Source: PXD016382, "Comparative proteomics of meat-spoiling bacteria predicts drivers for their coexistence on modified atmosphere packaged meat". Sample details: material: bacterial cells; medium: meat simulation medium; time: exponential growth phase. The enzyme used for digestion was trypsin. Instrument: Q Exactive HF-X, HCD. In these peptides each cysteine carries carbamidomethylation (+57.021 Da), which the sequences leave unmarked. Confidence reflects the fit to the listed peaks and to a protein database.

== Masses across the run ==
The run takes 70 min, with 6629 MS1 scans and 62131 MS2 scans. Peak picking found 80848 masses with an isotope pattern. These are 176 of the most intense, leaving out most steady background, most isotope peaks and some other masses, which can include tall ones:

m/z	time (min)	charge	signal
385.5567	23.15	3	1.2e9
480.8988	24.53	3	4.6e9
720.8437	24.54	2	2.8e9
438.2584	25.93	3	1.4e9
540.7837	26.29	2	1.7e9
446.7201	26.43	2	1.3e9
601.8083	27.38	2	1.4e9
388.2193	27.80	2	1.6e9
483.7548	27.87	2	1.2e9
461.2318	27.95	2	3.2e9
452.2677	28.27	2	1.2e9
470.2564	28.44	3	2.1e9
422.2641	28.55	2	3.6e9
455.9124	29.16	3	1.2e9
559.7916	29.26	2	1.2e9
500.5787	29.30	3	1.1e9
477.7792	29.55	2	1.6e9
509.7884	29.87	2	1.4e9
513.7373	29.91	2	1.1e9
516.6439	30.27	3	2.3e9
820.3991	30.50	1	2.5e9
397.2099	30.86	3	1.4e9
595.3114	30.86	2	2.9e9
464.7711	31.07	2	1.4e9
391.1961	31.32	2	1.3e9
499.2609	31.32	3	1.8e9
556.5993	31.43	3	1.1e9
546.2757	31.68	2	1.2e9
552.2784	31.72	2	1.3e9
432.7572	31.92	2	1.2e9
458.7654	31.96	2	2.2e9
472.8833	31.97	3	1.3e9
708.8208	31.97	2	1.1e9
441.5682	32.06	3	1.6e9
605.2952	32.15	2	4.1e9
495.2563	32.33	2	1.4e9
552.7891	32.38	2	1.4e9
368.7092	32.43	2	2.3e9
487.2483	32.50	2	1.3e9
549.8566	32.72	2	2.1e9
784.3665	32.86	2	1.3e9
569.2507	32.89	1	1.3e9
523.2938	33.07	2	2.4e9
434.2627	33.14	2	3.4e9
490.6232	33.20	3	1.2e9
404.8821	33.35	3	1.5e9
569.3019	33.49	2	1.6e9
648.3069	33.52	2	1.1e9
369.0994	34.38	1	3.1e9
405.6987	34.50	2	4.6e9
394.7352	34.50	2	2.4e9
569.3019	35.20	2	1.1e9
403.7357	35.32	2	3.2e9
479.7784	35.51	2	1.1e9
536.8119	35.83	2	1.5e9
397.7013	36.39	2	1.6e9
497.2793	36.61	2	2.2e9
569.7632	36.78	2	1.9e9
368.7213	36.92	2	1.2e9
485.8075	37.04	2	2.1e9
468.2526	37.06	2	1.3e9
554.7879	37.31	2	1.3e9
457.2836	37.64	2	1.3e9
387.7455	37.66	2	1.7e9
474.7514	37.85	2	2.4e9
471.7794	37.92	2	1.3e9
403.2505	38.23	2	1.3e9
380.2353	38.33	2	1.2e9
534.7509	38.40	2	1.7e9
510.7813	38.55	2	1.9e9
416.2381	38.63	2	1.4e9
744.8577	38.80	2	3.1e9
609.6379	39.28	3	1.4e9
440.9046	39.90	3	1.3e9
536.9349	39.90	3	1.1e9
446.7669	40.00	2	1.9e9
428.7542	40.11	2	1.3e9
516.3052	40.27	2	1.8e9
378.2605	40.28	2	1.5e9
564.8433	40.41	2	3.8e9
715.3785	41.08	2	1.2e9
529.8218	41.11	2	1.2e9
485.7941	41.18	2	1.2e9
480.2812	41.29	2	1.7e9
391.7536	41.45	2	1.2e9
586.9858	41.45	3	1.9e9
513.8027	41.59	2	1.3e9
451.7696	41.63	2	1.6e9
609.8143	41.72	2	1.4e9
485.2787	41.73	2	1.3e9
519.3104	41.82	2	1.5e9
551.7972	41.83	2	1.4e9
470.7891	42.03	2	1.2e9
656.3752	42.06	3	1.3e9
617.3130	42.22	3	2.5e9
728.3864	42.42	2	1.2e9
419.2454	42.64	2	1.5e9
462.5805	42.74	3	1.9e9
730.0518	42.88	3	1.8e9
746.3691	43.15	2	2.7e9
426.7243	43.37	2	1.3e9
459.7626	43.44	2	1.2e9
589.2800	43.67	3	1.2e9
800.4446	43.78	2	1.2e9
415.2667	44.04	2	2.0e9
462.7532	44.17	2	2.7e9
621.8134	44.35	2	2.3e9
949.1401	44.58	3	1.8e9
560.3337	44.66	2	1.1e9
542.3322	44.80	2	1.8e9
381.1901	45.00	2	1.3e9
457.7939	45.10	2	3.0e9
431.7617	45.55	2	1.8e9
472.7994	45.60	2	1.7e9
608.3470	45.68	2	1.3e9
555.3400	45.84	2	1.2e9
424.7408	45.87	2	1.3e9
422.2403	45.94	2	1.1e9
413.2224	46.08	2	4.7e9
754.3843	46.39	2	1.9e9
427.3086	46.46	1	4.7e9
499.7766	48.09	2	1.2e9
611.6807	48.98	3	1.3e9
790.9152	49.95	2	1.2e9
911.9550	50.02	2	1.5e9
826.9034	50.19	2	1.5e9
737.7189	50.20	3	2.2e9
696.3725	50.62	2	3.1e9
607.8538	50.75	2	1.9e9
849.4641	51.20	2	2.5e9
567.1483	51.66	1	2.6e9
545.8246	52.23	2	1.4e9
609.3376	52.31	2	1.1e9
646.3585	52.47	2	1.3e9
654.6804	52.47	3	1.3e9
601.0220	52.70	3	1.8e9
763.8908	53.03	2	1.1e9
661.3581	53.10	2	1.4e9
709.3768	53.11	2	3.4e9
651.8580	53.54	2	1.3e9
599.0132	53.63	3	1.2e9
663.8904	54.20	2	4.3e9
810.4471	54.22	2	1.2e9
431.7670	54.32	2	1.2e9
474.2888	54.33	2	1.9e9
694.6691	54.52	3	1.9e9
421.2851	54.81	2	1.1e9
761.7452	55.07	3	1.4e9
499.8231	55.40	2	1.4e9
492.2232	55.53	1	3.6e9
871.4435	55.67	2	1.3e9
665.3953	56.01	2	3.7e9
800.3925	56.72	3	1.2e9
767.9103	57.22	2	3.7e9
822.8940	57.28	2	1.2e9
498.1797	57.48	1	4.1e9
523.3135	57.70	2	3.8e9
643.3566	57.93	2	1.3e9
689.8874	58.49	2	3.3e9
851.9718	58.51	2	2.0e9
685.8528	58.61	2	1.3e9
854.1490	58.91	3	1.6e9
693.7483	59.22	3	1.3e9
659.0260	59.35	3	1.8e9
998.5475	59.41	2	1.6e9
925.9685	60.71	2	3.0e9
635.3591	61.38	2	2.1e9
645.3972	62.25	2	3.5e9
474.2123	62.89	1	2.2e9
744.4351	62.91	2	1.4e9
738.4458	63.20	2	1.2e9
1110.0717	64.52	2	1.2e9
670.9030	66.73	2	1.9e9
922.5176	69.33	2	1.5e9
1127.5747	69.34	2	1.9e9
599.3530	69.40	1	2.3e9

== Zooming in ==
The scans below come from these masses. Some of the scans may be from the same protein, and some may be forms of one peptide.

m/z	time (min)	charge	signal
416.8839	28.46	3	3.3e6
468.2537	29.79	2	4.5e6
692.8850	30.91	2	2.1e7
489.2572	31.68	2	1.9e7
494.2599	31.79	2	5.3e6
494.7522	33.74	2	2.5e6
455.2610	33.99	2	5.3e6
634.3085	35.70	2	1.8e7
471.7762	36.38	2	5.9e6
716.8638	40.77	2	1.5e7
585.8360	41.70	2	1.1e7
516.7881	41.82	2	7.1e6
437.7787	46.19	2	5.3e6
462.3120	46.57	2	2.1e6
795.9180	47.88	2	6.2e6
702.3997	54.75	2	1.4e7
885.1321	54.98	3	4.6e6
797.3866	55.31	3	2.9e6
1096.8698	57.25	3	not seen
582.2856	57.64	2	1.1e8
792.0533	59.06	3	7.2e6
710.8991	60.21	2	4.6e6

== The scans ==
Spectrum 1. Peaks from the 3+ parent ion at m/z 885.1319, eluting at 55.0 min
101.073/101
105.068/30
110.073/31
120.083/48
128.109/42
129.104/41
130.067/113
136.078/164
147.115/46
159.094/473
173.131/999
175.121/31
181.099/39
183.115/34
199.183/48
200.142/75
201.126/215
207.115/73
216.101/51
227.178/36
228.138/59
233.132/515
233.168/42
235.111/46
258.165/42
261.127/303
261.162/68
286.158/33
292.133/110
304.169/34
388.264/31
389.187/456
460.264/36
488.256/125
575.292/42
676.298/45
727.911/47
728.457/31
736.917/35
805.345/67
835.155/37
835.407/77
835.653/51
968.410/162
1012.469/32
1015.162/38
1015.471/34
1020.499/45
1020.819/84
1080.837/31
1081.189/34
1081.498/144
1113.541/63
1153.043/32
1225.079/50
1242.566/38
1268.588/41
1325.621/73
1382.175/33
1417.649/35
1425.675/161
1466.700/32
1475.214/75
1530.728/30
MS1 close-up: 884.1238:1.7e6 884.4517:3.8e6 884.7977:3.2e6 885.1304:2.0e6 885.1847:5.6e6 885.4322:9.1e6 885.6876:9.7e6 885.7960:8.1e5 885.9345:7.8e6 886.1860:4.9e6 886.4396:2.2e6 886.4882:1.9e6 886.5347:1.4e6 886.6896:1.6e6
Best hit: FLVGTPIKEVTADTVIYEENEER with an M+1 precursor (90%)
Peak labels:
120.083 Imm-F
136.078 Imm-Y
175.121 y1
233.168 a2
261.162 b2
286.158 y2-H2O
304.169 y2
676.298 y5
727.911 b14-H2O(2+)
736.917 b14(2+)
805.345 y6
968.410 y7
1081.498 y8

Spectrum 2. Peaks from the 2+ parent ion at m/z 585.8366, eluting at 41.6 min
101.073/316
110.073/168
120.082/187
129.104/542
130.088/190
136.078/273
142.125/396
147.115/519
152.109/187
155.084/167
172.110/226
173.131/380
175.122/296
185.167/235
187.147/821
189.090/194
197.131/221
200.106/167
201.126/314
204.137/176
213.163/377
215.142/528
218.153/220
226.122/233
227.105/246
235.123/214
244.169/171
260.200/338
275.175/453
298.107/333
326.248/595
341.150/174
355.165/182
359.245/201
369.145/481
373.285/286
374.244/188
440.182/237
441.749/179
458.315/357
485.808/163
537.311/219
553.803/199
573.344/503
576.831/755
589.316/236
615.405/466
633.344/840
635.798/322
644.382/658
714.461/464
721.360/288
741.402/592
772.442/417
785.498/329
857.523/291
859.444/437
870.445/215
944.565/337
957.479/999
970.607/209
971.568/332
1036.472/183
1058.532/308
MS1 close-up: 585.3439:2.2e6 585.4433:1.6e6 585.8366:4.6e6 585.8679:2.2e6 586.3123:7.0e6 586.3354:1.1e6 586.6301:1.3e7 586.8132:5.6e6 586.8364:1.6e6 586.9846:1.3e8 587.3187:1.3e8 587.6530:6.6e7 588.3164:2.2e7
Best hit: QADAAVANLVAK (90%)
Peak labels:
101.073 a1
129.104 y1-H2O
130.088 y1-NH3
147.115 y1
172.110 a2
200.106 b2
201.126 y2-NH3
218.153 y2
298.107 b3-NH3
369.145 b4-NH3
440.182 b5-NH3
576.831 prec-H2O(2+)
714.461 y7
785.498 y8
971.568 y10

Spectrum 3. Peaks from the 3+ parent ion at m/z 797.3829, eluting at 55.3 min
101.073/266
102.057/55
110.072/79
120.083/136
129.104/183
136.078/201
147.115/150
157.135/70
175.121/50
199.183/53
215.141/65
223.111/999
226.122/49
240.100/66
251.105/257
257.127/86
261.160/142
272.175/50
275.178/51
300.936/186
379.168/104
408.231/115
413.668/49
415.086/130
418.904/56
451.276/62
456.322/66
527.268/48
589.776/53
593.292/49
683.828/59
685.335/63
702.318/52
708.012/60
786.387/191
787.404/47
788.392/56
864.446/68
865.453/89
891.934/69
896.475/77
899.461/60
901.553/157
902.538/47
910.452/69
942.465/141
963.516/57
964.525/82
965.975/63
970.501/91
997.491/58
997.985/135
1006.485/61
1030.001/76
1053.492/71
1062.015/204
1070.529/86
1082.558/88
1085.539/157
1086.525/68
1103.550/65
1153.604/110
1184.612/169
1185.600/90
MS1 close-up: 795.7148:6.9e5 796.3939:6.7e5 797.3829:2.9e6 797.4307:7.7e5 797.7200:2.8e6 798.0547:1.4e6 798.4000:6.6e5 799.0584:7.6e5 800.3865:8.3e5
Best hit: SYQQTM[Oxidation]SNHIVDALTNYFNK (99%)
Peak labels:
101.073 Imm-Q
110.072 Imm-H
120.083 Imm-F
129.104 y1-H2O
136.078 Imm-Y
147.115 y1
215.141 LT internal
223.111 a2
251.105 b2
257.127 QQ internal
261.160 y2
379.168 b3
408.231 y3
685.335 y5
702.318 b12-NH3(2+)
786.387 y6
891.934 y15(2+)
899.461 y7
942.465 y16(2+)
970.501 y8
997.491 y17-H2O(2+)
997.985 y17-NH3(2+)
1006.485 y17(2+)
1062.015 y18-NH3(2+)
1070.529 y18(2+)
1085.539 y9
1184.612 y10

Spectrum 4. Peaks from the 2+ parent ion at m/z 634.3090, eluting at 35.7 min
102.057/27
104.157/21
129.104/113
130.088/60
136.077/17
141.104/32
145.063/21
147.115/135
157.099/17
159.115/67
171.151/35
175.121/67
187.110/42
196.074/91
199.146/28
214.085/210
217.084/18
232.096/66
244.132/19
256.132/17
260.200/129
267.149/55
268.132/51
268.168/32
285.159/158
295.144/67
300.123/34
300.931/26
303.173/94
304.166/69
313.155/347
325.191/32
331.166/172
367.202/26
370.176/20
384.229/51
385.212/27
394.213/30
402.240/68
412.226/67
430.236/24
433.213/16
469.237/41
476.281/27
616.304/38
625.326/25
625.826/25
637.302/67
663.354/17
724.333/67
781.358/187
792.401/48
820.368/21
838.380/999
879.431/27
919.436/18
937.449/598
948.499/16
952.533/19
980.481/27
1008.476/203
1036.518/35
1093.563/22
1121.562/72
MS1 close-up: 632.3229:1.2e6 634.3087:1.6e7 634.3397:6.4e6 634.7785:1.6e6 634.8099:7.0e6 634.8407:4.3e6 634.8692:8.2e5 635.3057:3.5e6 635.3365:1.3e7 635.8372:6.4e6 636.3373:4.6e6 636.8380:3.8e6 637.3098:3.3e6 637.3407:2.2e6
Best hit: GSSVVGGSGFEER (99%)
Peak labels:
102.057 Imm-E
129.104 VG-CO internal
145.063 b2
157.099 VG internal
159.115 SV-CO internal
171.151 VV-CO internal
175.121 y1
187.110 SV internal
199.146 VV internal
214.085 b3-H2O
232.096 b3
304.166 y2
313.155 b4-H2O
331.166 b4
402.240 a5
412.226 b5-H2O
430.236 b5
433.213 y3
637.302 y5
724.333 y6
781.358 y7
820.368 y8-H2O
838.380 y8
919.436 y9-H2O
937.449 y9
1036.518 y10
Likely also present: YRTEIESELK [z=2] - y1 147.115, y2 260.200, y4 476.281, b5 663.354, b6 792.401, b7 879.431, y8 948.499, b8 1008.476, b9 1121.562

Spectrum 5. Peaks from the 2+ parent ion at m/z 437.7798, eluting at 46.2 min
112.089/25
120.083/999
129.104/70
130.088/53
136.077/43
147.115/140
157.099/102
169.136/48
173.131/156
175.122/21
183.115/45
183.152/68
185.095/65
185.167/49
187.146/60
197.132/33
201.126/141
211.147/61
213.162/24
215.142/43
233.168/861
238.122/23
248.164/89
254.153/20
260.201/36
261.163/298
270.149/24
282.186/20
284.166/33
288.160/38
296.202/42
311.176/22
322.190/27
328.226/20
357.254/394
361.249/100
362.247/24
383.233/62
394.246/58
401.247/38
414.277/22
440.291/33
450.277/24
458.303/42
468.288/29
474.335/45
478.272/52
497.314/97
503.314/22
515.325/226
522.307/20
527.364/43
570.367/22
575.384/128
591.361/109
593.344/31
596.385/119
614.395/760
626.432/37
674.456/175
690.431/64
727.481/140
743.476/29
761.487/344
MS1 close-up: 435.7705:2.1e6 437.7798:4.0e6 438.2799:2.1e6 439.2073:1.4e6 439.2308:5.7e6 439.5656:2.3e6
Best hit: FLVGTPIK (99%)
Peak labels:
120.083 Imm-F
129.104 y1-H2O
130.088 y1-NH3
147.115 y1
157.099 VG internal
183.152 PI-CO internal
185.167 LV-CO internal
211.147 PI internal
213.162 LV internal
233.168 a2
260.201 y2
261.163 b2
357.254 y3
440.291 y4-H2O
458.303 y4
497.314 y5-H2O
515.325 y5
596.385 y6-H2O
614.395 y6
727.481 y7
Likely also present: ISVTILTK [z=2] - b2 201.126, y2 248.164, y3 361.249, b4 401.247, y4 474.335, y5 575.384, y6 674.456, y7 761.487

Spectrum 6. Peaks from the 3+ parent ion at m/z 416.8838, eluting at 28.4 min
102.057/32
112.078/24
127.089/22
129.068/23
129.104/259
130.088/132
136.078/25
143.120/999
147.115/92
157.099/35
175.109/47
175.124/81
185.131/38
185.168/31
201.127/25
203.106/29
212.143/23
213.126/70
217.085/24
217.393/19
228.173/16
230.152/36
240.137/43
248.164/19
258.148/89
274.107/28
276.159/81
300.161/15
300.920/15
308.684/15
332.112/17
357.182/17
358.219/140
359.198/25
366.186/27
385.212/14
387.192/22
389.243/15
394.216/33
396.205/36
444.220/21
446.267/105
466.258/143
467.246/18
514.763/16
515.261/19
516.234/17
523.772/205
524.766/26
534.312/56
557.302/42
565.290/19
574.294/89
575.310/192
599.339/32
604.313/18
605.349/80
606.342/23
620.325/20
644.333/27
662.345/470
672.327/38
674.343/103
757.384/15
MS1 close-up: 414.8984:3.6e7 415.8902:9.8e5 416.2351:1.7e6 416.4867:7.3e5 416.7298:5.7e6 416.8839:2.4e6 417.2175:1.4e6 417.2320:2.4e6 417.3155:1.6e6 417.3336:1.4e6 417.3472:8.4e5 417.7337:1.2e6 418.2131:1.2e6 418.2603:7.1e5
Best hit: TTDTDVGLRDR (90%)
Peak labels:
175.109 a2
203.106 b2
308.684 y5(2+)
358.219 y6(2+)
466.258 y8(2+)
514.763 y9-H2O(2+)
515.261 y9-NH3(2+)
523.772 y9(2+)
565.290 y10-H2O(2+)
574.294 y10(2+)
599.339 y5-NH3

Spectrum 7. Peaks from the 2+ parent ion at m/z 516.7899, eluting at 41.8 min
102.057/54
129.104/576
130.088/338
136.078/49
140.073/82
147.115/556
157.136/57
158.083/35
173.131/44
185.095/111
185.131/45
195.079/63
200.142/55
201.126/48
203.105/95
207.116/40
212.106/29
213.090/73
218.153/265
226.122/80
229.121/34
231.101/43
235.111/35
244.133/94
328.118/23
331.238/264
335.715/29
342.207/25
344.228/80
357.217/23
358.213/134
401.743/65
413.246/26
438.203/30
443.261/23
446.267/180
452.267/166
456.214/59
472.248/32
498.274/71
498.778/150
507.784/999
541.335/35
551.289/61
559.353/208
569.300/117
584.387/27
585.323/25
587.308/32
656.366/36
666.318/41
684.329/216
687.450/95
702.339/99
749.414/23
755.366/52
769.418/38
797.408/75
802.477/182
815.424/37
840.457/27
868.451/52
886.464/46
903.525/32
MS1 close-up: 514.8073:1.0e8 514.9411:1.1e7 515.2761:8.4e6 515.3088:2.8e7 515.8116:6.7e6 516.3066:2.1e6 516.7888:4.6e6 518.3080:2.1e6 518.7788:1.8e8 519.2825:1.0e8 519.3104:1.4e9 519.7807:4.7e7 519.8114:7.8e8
Best hit: DEKTVELAK (30%); or EDKTVELAK (20%); or DETKVELAK (15%)
Peak labels (best match):
102.057 Imm-E
129.104 y1-H2O
130.088 y1-NH3
147.115 y1
157.136 LA-CO internal
185.131 LA internal
200.142 y2-H2O
201.126 y2-NH3
218.153 y2
229.121 VE internal
331.238 y3
342.207 VEL internal
413.246 VELA internal
443.261 y4-NH3
456.214 b4-H2O
507.784 prec-H2O(2+)
559.353 y5
684.329 b6-H2O
702.339 b6
797.408 b7-H2O
815.424 b7
868.451 b8-H2O
886.464 b8

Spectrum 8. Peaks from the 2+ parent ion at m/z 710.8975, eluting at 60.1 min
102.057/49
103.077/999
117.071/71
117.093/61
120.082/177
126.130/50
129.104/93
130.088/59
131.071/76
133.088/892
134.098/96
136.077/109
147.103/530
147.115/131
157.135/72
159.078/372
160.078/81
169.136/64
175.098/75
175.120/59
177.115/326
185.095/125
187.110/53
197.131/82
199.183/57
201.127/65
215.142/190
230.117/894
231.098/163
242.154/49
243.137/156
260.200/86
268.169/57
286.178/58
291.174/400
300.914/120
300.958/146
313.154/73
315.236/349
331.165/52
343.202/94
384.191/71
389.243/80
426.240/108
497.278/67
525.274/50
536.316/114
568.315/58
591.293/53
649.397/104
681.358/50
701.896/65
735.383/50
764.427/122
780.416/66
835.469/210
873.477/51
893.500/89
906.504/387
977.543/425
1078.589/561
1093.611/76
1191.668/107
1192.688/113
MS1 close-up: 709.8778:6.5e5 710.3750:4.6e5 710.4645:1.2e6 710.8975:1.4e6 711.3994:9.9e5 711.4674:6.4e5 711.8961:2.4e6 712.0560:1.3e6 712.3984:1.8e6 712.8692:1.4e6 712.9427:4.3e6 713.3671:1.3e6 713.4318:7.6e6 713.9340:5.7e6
Best hit: TGALTAAADIFELK (99%)
Peak labels:
102.057 Imm-E
120.082 Imm-F
129.104 y1-H2O
130.088 y1-NH3
147.115 y1
159.078 b2
230.117 b3
242.154 GAL internal
260.200 y2
268.169 ALT-H2O internal
286.178 ALT internal
343.202 b4
389.243 y3
426.240 b5-H2O
497.278 b6-H2O
536.316 y4
568.315 b7-H2O
649.397 y5
701.896 prec-H2O(2+)
764.427 y6
835.469 y7
906.504 y8
977.543 y9
1078.589 y10
1191.668 y11

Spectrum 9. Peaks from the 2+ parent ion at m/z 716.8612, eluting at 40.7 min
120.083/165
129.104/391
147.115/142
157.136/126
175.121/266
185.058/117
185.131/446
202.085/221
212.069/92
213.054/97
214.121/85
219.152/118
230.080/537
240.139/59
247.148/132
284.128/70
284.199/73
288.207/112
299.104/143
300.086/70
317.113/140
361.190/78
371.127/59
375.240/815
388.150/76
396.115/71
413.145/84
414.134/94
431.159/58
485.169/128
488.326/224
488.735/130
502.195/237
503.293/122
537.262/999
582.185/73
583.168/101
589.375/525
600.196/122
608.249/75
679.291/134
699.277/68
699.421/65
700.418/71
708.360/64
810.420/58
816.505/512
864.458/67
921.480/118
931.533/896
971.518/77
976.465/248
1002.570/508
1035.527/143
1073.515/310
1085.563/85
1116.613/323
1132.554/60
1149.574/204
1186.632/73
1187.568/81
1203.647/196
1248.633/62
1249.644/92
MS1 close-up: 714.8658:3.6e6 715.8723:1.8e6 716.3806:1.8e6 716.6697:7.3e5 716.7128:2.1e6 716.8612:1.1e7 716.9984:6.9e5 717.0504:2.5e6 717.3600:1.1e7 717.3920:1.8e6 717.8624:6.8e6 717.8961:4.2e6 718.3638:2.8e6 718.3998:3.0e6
Best hit: DNSNADVQTISIR (90%)
Peak labels:
175.121 y1
202.085 a2
212.069 b2-H2O
213.054 b2-NH3
230.080 b2
288.207 y2
299.104 b3-H2O
300.086 b3-NH3
317.113 b3
375.240 y3
388.150 SNAD internal
413.145 b4-H2O
414.134 b4-NH3
431.159 b4
485.169 b5-NH3
488.326 y4
502.195 b5
589.375 y5
600.196 b6-NH3
699.421 y6-H2O
816.505 y7
931.533 y8
1002.570 y9
1116.613 y10
1186.632 y11-NH3
1203.647 y11
Likely also present: VFNPPTVAGTCDR [z=2] - b2 247.148, b3 361.190, y6 679.291, y9 976.465, y10 1073.515, y11 1187.568

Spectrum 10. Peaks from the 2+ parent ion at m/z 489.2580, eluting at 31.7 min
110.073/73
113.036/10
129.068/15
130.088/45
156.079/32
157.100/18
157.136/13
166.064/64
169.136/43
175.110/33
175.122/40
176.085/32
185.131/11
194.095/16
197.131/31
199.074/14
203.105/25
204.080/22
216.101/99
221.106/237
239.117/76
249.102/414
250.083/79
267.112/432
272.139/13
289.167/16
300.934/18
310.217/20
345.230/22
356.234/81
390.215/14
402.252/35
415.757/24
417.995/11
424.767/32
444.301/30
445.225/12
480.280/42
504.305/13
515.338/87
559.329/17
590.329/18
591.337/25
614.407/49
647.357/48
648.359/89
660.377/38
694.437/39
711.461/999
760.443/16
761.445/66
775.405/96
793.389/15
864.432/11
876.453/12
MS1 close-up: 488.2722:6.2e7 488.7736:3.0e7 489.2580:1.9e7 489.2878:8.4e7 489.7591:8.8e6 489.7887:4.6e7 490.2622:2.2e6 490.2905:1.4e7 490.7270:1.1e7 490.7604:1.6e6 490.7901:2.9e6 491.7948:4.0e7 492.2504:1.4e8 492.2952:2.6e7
Best hit: TTDTDVGLR (90%)
Peak labels:
175.110 a2
175.122 y1
203.105 b2
345.230 y3
444.301 y4
559.329 y5
660.377 y6
775.405 y7
876.453 y8
Likely also present: EHPVLLNR [z=2] - b2 267.112, y2 289.167, y3 402.252, y4 515.338, y5 614.407, y6 711.461

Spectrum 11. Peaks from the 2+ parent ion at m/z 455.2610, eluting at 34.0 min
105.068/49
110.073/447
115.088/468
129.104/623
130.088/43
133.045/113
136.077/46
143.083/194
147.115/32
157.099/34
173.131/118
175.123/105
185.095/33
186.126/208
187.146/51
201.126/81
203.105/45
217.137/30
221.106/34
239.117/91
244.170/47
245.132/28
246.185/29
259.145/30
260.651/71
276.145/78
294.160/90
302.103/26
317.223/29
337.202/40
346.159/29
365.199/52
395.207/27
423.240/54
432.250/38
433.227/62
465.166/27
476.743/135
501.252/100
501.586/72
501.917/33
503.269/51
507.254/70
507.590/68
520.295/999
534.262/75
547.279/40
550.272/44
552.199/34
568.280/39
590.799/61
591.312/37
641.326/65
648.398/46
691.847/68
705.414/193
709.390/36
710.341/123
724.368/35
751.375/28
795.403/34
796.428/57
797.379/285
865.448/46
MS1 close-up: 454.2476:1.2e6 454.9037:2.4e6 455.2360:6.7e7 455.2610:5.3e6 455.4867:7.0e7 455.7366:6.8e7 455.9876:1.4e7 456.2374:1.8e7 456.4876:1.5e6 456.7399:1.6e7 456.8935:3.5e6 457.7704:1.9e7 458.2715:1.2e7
Best hit: LSTYGIQK (90%)
Peak labels:
130.088 y1-NH3
136.077 Imm-Y
147.115 y1
173.131 a2
201.126 b2
591.312 y5-NH3
709.390 y6
796.428 y7

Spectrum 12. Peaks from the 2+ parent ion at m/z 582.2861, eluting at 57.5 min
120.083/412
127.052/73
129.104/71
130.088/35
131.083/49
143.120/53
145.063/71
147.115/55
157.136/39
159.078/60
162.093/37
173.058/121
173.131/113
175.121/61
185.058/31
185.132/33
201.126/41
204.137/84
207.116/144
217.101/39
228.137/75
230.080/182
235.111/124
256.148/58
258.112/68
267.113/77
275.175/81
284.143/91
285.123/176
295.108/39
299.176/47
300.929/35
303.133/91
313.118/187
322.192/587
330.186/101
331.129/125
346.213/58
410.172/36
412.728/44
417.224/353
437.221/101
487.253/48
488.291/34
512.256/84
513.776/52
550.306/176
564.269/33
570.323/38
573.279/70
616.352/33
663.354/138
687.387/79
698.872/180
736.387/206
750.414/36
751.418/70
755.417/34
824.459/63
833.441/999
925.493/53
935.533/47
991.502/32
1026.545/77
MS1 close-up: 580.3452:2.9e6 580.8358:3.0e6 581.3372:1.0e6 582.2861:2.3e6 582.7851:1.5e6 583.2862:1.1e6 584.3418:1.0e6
Best hit: unassigned

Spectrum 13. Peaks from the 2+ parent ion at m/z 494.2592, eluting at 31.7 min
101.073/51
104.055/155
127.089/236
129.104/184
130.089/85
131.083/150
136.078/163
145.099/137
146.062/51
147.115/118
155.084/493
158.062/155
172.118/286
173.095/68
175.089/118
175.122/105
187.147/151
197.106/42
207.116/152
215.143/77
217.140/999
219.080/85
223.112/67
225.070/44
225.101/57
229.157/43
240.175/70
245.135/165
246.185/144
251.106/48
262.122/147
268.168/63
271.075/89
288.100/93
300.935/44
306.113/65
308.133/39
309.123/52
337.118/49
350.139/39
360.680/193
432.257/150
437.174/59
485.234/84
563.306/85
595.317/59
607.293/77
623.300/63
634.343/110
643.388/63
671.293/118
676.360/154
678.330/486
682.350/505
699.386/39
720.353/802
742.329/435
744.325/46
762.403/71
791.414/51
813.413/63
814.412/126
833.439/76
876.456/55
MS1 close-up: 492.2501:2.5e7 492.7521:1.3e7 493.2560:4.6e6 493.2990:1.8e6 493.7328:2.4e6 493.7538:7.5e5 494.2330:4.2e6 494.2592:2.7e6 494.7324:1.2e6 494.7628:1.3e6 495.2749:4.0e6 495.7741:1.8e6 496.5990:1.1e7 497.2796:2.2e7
Best hit: GPLPNNGYR (90%)
Peak labels:
127.089 a2
136.078 Imm-Y
155.084 b2
175.122 y1
240.175 a3
268.168 b3
360.680 y6(2+)
623.300 y5
720.353 y6
833.439 y7

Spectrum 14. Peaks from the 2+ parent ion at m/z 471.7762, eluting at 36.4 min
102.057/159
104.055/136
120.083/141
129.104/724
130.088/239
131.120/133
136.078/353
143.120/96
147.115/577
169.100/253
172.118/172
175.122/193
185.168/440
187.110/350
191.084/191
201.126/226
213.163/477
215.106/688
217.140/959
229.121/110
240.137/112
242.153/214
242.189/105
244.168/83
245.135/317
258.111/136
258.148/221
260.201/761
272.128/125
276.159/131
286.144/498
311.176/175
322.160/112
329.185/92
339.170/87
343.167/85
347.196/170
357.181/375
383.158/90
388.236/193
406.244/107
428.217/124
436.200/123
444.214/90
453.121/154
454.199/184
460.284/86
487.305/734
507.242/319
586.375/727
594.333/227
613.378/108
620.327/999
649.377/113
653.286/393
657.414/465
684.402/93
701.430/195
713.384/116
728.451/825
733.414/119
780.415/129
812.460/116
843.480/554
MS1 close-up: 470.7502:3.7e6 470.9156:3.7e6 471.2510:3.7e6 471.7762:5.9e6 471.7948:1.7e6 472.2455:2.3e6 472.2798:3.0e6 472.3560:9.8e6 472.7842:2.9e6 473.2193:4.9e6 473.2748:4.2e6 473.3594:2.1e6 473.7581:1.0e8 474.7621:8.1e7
Best hit: VDAAVVNVR (90%)
Peak labels:
175.122 y1
187.110 a2
215.106 b2
242.153 AAV internal
258.111 DAA internal
258.148 a3
286.144 b3
329.185 a4
339.170 b4-H2O
357.181 b4
388.236 y3
487.305 y4
586.375 y5
657.414 y6
728.451 y7
843.480 y8

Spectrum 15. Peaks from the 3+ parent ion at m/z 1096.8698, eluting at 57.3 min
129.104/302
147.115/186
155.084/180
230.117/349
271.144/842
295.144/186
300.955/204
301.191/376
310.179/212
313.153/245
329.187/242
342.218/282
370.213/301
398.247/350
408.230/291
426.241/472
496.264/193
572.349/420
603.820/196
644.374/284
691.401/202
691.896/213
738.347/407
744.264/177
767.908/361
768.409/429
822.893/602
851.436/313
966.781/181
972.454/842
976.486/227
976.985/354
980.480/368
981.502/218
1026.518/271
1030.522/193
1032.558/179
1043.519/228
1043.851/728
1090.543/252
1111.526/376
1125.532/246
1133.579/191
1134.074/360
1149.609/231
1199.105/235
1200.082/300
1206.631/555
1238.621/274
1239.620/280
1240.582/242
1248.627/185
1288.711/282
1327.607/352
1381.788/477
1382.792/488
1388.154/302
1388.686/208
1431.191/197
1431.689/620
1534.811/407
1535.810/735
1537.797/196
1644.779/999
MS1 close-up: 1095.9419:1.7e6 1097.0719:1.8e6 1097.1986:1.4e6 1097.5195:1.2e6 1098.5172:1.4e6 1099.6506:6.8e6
Best hit: TGPGLSYDVMSQVGAGDTVN[Deamidated]VLEEKNEWYK with an M+1 precursor (70%); or TGPGLSYDVMSQVGAGDTVNVLEEKNEWYK with an M+2 precursor (10%); or TGPGLSYDVMSQ[Deamidated]VGAGDTVNVLEEKNEWYK with an M+1 precursor (5%)
Peak labels (best match):
129.104 y1-H2O
147.115 y1
295.144 b4-H2O
310.179 y2
313.153 b4
398.247 a5
408.230 b5-H2O
426.241 b5
496.264 y3
976.985 y17(2+)
1026.518 y18(2+)
1090.543 y19(2+)
1125.532 y8
1134.074 y20(2+)
1238.621 y9
1239.620 y9 M+1
1240.582 y22-NH3(2+)
1388.154 y24(2+)
1431.689 y25(2+)

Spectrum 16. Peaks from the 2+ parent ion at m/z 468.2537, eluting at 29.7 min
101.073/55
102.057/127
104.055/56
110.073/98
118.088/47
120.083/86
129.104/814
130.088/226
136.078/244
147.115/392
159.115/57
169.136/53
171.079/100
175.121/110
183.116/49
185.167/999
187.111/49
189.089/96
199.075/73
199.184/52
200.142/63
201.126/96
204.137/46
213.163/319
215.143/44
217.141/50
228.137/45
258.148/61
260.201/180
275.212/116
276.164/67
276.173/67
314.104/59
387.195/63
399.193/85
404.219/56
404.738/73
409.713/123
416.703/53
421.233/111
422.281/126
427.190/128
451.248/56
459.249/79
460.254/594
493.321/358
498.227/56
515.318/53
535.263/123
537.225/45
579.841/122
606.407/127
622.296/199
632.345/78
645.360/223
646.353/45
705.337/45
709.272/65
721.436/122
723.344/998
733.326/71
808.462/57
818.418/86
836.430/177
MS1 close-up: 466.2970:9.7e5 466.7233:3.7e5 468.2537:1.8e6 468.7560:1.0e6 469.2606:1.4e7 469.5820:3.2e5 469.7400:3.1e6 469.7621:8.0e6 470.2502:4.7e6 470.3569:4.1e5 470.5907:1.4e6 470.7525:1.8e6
Best hit: VLTSMQEK (99%)
Peak labels:
101.073 Imm-Q
102.057 Imm-E
104.055 Imm-M
129.104 y1-H2O
130.088 y1-NH3
147.115 y1
171.079 TS-H2O internal
185.167 a2
189.089 TS internal
213.163 b2
215.143 LT internal
258.148 y2-H2O
387.195 y3-NH3
404.219 y3
409.713 y7-H2O(2+)
459.249 prec-H2O(2+)
535.263 y4
622.296 y5
705.337 y6-H2O
723.344 y6
818.418 y7-H2O
836.430 y7

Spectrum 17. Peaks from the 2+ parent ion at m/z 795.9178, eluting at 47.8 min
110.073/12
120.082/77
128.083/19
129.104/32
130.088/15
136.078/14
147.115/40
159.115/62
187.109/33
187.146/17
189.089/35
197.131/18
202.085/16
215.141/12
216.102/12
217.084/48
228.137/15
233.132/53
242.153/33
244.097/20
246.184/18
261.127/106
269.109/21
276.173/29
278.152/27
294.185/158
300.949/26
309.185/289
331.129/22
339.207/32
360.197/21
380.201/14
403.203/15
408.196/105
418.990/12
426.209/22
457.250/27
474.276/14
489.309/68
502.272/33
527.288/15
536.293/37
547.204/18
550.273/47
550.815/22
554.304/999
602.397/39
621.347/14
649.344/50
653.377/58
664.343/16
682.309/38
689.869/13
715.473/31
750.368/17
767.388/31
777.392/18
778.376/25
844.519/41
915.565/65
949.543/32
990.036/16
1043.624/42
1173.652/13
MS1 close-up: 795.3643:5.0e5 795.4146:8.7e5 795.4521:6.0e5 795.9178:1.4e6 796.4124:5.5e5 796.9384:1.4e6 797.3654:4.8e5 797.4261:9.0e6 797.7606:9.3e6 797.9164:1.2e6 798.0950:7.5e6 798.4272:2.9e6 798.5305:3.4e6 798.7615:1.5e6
Best hit: SESNEQAEIIGSVVK with an M+1 precursor (90%)
Peak labels:
129.104 y1-H2O
130.088 y1-NH3
147.115 y1
189.089 a2
217.084 b2
246.184 y2
489.309 y5
547.204 b5
602.397 y6
715.473 y7
844.519 y8
915.565 y9
1043.624 y10

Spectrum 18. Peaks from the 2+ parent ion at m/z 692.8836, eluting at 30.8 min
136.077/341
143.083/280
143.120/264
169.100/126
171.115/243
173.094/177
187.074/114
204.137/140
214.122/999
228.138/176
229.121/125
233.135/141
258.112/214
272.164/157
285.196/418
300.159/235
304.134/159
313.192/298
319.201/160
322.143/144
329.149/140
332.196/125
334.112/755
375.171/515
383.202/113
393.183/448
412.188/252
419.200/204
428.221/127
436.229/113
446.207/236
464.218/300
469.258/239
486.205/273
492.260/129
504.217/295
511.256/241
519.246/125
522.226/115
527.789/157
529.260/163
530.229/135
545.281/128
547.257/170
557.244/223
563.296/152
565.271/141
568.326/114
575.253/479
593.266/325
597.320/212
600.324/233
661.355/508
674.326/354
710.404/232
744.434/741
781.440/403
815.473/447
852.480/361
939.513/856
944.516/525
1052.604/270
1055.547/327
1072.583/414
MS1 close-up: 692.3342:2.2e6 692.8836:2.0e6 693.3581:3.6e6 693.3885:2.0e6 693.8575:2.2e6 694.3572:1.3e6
Best hit: AAAVQEAPQTVATK (99%)
Peak labels:
143.083 b2
214.122 b3
272.164 TVA internal
285.196 a4
313.192 b4
319.201 y3
329.149 QEA internal
428.221 AVQE internal
527.789 y10-H2O(2+)
744.434 y7
815.473 y8
944.516 y9
1055.547 y10-NH3
1072.583 y10
Likely also present: GEM[Oxidation]ISAAIQHQGK [z=2] - b2 187.074, y2 204.137, y3 332.196, b3 334.112, y4 469.258, y5 597.320, y6 710.404, y7 781.440, y8 852.480, y9 939.513, y10 1052.604

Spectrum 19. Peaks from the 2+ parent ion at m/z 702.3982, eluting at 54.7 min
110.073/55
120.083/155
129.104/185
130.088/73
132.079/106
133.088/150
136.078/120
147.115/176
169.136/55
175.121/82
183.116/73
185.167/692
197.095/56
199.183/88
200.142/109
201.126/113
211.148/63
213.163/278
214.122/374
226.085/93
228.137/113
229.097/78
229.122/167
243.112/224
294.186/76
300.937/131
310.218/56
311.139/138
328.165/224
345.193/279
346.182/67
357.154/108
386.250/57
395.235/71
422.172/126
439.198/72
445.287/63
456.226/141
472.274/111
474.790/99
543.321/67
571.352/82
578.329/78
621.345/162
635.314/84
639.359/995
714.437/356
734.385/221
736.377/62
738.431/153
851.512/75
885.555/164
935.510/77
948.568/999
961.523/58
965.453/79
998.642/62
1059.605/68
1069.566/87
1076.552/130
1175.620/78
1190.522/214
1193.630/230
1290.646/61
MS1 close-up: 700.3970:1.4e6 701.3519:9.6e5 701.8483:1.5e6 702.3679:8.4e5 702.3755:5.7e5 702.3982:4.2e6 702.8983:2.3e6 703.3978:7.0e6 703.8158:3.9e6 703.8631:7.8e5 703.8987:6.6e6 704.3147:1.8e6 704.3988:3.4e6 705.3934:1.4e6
Best hit: VNNQPIVPFTFK (99%)
Peak labels:
120.083 Imm-F
129.104 y1-H2O
130.088 y1-NH3
147.115 y1
185.167 IV-CO internal
197.095 b2-NH3
211.148 PI internal
213.163 IV internal
214.122 b2
229.097 NN internal
243.112 NQ internal
294.186 y2
310.218 PIV internal
311.139 b3-NH3
328.165 b3
346.182 PFT internal
357.154 NNQ internal
395.235 y3
439.198 b4-NH3
456.226 b4
474.790 y8(2+)
621.345 y5-H2O
639.359 y5
738.431 y6
851.512 y7
948.568 y8
1059.605 y9-NH3

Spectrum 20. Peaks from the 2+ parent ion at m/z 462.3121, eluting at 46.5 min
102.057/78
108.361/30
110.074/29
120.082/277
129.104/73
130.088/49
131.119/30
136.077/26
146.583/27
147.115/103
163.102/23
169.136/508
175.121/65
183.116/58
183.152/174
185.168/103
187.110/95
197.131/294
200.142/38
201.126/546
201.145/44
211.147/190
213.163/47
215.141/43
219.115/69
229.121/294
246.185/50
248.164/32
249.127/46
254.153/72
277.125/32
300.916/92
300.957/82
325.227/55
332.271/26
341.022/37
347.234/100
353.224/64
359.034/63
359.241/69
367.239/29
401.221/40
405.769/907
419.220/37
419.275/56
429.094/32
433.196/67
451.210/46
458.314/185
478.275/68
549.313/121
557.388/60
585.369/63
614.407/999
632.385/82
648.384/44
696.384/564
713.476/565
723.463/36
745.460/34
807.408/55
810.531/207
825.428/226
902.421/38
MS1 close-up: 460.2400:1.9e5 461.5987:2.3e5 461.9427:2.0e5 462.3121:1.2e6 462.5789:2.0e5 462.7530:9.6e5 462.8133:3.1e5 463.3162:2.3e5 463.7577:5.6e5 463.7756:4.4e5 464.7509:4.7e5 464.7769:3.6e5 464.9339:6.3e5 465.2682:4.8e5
Best hit: IPVGVVAIR (99%)
Peak labels:
175.121 y1
183.152 a2
211.147 b2
254.153 PVG internal
353.224 PVGV internal
359.241 y3
367.239 b4
405.769 y8(2+)
458.314 y4
557.388 y5
614.407 y6
713.476 y7
810.531 y8
Likely also present: VEFAMTVK [z=2] - y1 147.115, b2 229.121, y2 246.185, y3 347.234, y4 478.275, y5 549.313, y6 696.384, y7 825.428

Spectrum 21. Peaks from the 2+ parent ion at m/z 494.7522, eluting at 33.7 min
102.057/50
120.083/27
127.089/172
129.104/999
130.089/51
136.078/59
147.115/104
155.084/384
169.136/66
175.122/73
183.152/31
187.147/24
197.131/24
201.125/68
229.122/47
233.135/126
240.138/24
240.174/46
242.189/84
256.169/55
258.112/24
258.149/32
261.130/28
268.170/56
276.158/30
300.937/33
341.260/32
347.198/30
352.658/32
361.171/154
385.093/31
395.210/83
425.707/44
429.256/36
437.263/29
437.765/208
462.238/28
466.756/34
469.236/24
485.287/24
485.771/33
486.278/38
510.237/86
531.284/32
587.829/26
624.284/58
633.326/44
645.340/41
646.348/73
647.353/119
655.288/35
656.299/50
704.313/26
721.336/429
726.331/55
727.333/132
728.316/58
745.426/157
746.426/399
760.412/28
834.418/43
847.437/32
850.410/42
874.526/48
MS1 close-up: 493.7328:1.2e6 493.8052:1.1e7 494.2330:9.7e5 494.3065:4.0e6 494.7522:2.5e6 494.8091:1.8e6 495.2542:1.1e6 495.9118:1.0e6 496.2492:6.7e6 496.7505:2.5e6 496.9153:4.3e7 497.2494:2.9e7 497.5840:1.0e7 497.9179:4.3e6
Relative to scan 13, this peptide measures about 0.99 Da heavier. The peaks in common include that scan's b2, b3 and y1. Moved by the same mass, divided by the ion's charge: scan 13's y5 to 624.284, y6 to 721.336, y6(2+) to 361.171, y7 to 834.418.
Best hit: GPLPNN[Deamidated]GYR (99%)
Peak labels:
127.089 a2
136.078 Imm-Y
155.084 b2
175.122 y1
240.174 a3
268.170 b3
352.658 y6-NH3(2+)
361.171 y6(2+)
395.210 y3
462.238 b5-NH3
510.237 y4
624.284 y5
704.313 y6-NH3
721.336 y6
834.418 y7

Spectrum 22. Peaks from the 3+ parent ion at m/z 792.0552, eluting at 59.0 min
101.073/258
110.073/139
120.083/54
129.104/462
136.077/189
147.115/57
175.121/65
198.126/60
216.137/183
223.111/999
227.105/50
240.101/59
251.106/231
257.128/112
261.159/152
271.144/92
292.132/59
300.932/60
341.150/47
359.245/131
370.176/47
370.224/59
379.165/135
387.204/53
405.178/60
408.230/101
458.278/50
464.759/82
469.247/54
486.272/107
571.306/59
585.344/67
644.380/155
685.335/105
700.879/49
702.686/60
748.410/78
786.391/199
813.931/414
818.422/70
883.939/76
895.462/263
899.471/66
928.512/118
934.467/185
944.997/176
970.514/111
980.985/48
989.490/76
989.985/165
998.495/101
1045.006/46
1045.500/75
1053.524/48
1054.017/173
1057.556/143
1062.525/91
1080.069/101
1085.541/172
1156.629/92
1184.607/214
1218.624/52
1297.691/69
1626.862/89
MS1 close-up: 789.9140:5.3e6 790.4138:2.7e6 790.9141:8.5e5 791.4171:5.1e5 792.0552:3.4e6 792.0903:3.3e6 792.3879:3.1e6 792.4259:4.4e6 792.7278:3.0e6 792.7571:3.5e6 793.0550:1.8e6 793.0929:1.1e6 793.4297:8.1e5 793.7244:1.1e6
Relative to scan 3, the neutral mass is about 15.98 Da lighter. The peaks in common include scan 3's y2, y3, y5, y6, y7, y8, y9 and y10. Shifted by that mass, divided by the ion's charge: that scan's y15(2+) to 883.939, y16(2+) to 934.467, y17(2+) to 998.495, y18(2+) to 1062.525.
Best hit: SYQQTMSNHIVDALTNYFNK (99%)
Peak labels:
101.073 Imm-Q
110.073 Imm-H
120.083 Imm-F
129.104 y1-H2O
136.077 Imm-Y
147.115 y1
223.111 a2
251.106 b2
257.128 QQ internal
261.159 y2
292.132 YQ internal
379.165 b3
408.230 y3
685.335 y5
786.391 y6
818.422 y14(2+)
883.939 y15(2+)
899.471 y7
934.467 y16(2+)
970.514 y8
989.490 y17-H2O(2+)
989.985 y17-NH3(2+)
998.495 y17(2+)
1053.524 y18-H2O(2+)
1054.017 y18-NH3(2+)
1062.525 y18(2+)
1085.541 y9
1184.607 y10
1297.691 y11

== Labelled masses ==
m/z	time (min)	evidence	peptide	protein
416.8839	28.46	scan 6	TTDTDVGLRDR	N-acetylmuramoyl-L-alanine amidase (A0AAW9JZD9)
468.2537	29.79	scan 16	VLTSMQEK	Amidohydrolase (A0AAW9K251)
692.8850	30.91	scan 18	AAAVQEAPQTVATK	N-acetylmuramoyl-L-alanine amidase (A0AAW9JZD9)
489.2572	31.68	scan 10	TTDTDVGLR	N-acetylmuramoyl-L-alanine amidase (A0AAW9JZD9)
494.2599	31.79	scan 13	GPLPNNGYR	N-acetylmuramoyl-L-alanine amidase (A0AAW9JZD9)
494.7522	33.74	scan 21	GPLPNN[Deamidated]GYR	N-acetylmuramoyl-L-alanine amidase (A0AAW9JZD9)
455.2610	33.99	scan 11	LSTYGIQK	NAD(P)/FAD-dependent oxidoreductase (A0AAW9K4A7)
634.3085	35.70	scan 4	GSSVVGGSGFEER	NAD(P)/FAD-dependent oxidoreductase (A0AAW9K4A7)
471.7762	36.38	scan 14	VDAAVVNVR	N-acetylmuramoyl-L-alanine amidase (A0AAW9JZD9)
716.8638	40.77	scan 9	DNSNADVQTISIR	N-acetylmuramoyl-L-alanine amidase (A0AAW9JZD9)
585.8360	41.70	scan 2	QADAAVANLVAK	NAD(P)/FAD-dependent oxidoreductase (A0AAW9K4A7)
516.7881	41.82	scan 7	DEKTVELAK (only a guess)	a variant or close relative of NAD(P)/FAD-dependent oxidoreductase (A0AAW9K4A7), if the peptide is right
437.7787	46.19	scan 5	FLVGTPIK	NAD(P)/FAD-dependent oxidoreductase (A0AAW9K4A7)
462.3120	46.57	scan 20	IPVGVVAIR	Amidohydrolase (A0AAW9K251)
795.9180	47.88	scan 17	SESNEQAEIIGSVVK with an M+1 precursor	N-acetylmuramoyl-L-alanine amidase (A0AAW9JZD9)
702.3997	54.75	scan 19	VNNQPIVPFTFK	NAD(P)/FAD-dependent oxidoreductase (A0AAW9K4A7)
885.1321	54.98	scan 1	FLVGTPIKEVTADTVIYEENEER with an M+1 precursor	NAD(P)/FAD-dependent oxidoreductase (A0AAW9K4A7)
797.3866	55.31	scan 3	SYQQTM[Oxidation]SNHIVDALTNYFNK	N-acetylmuramoyl-L-alanine amidase (A0AAW9JZD9)
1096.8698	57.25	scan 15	TGPGLSYDVMSQVGAGDTVN[Deamidated]VLEEKNEWYK with an M+1 precursor (uncertain)	N-acetylmuramoyl-L-alanine amidase (A0AAW9JZD9)
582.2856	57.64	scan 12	unlabelled	-
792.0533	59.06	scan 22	SYQQTMSNHIVDALTNYFNK	N-acetylmuramoyl-L-alanine amidase (A0AAW9JZD9)
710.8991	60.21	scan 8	TGALTAAADIFELK	Amidohydrolase (A0AAW9K251)

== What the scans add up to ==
- Scans 1, 2, 4, 5, 11 and 19: 6 peptides of NAD(P)/FAD-dependent oxidoreductase (RAK27_00695, A0AAW9K4A7). These scans cover residues 209-216, 224-246, 262-274 and 320-343 of its 401 residues. Scan 7 may belong here too.
- Scans 3, 6, 9, 10, 13, 14, 15, 17, 18, 21 and 22: 9 peptides of N-acetylmuramoyl-L-alanine amidase (RAK27_05010, A0AAW9JZD9). These scans cover residues 40-78, 118-132, 166-192, 314-324, 376-384 and 419-438 of its 438 residues.
- Scans 8, 16 and 20: 3 peptides of Amidohydrolase (RAK27_02395, A0AAW9K251). These scans cover residues 114-121 and 165-187 of its 390 residues.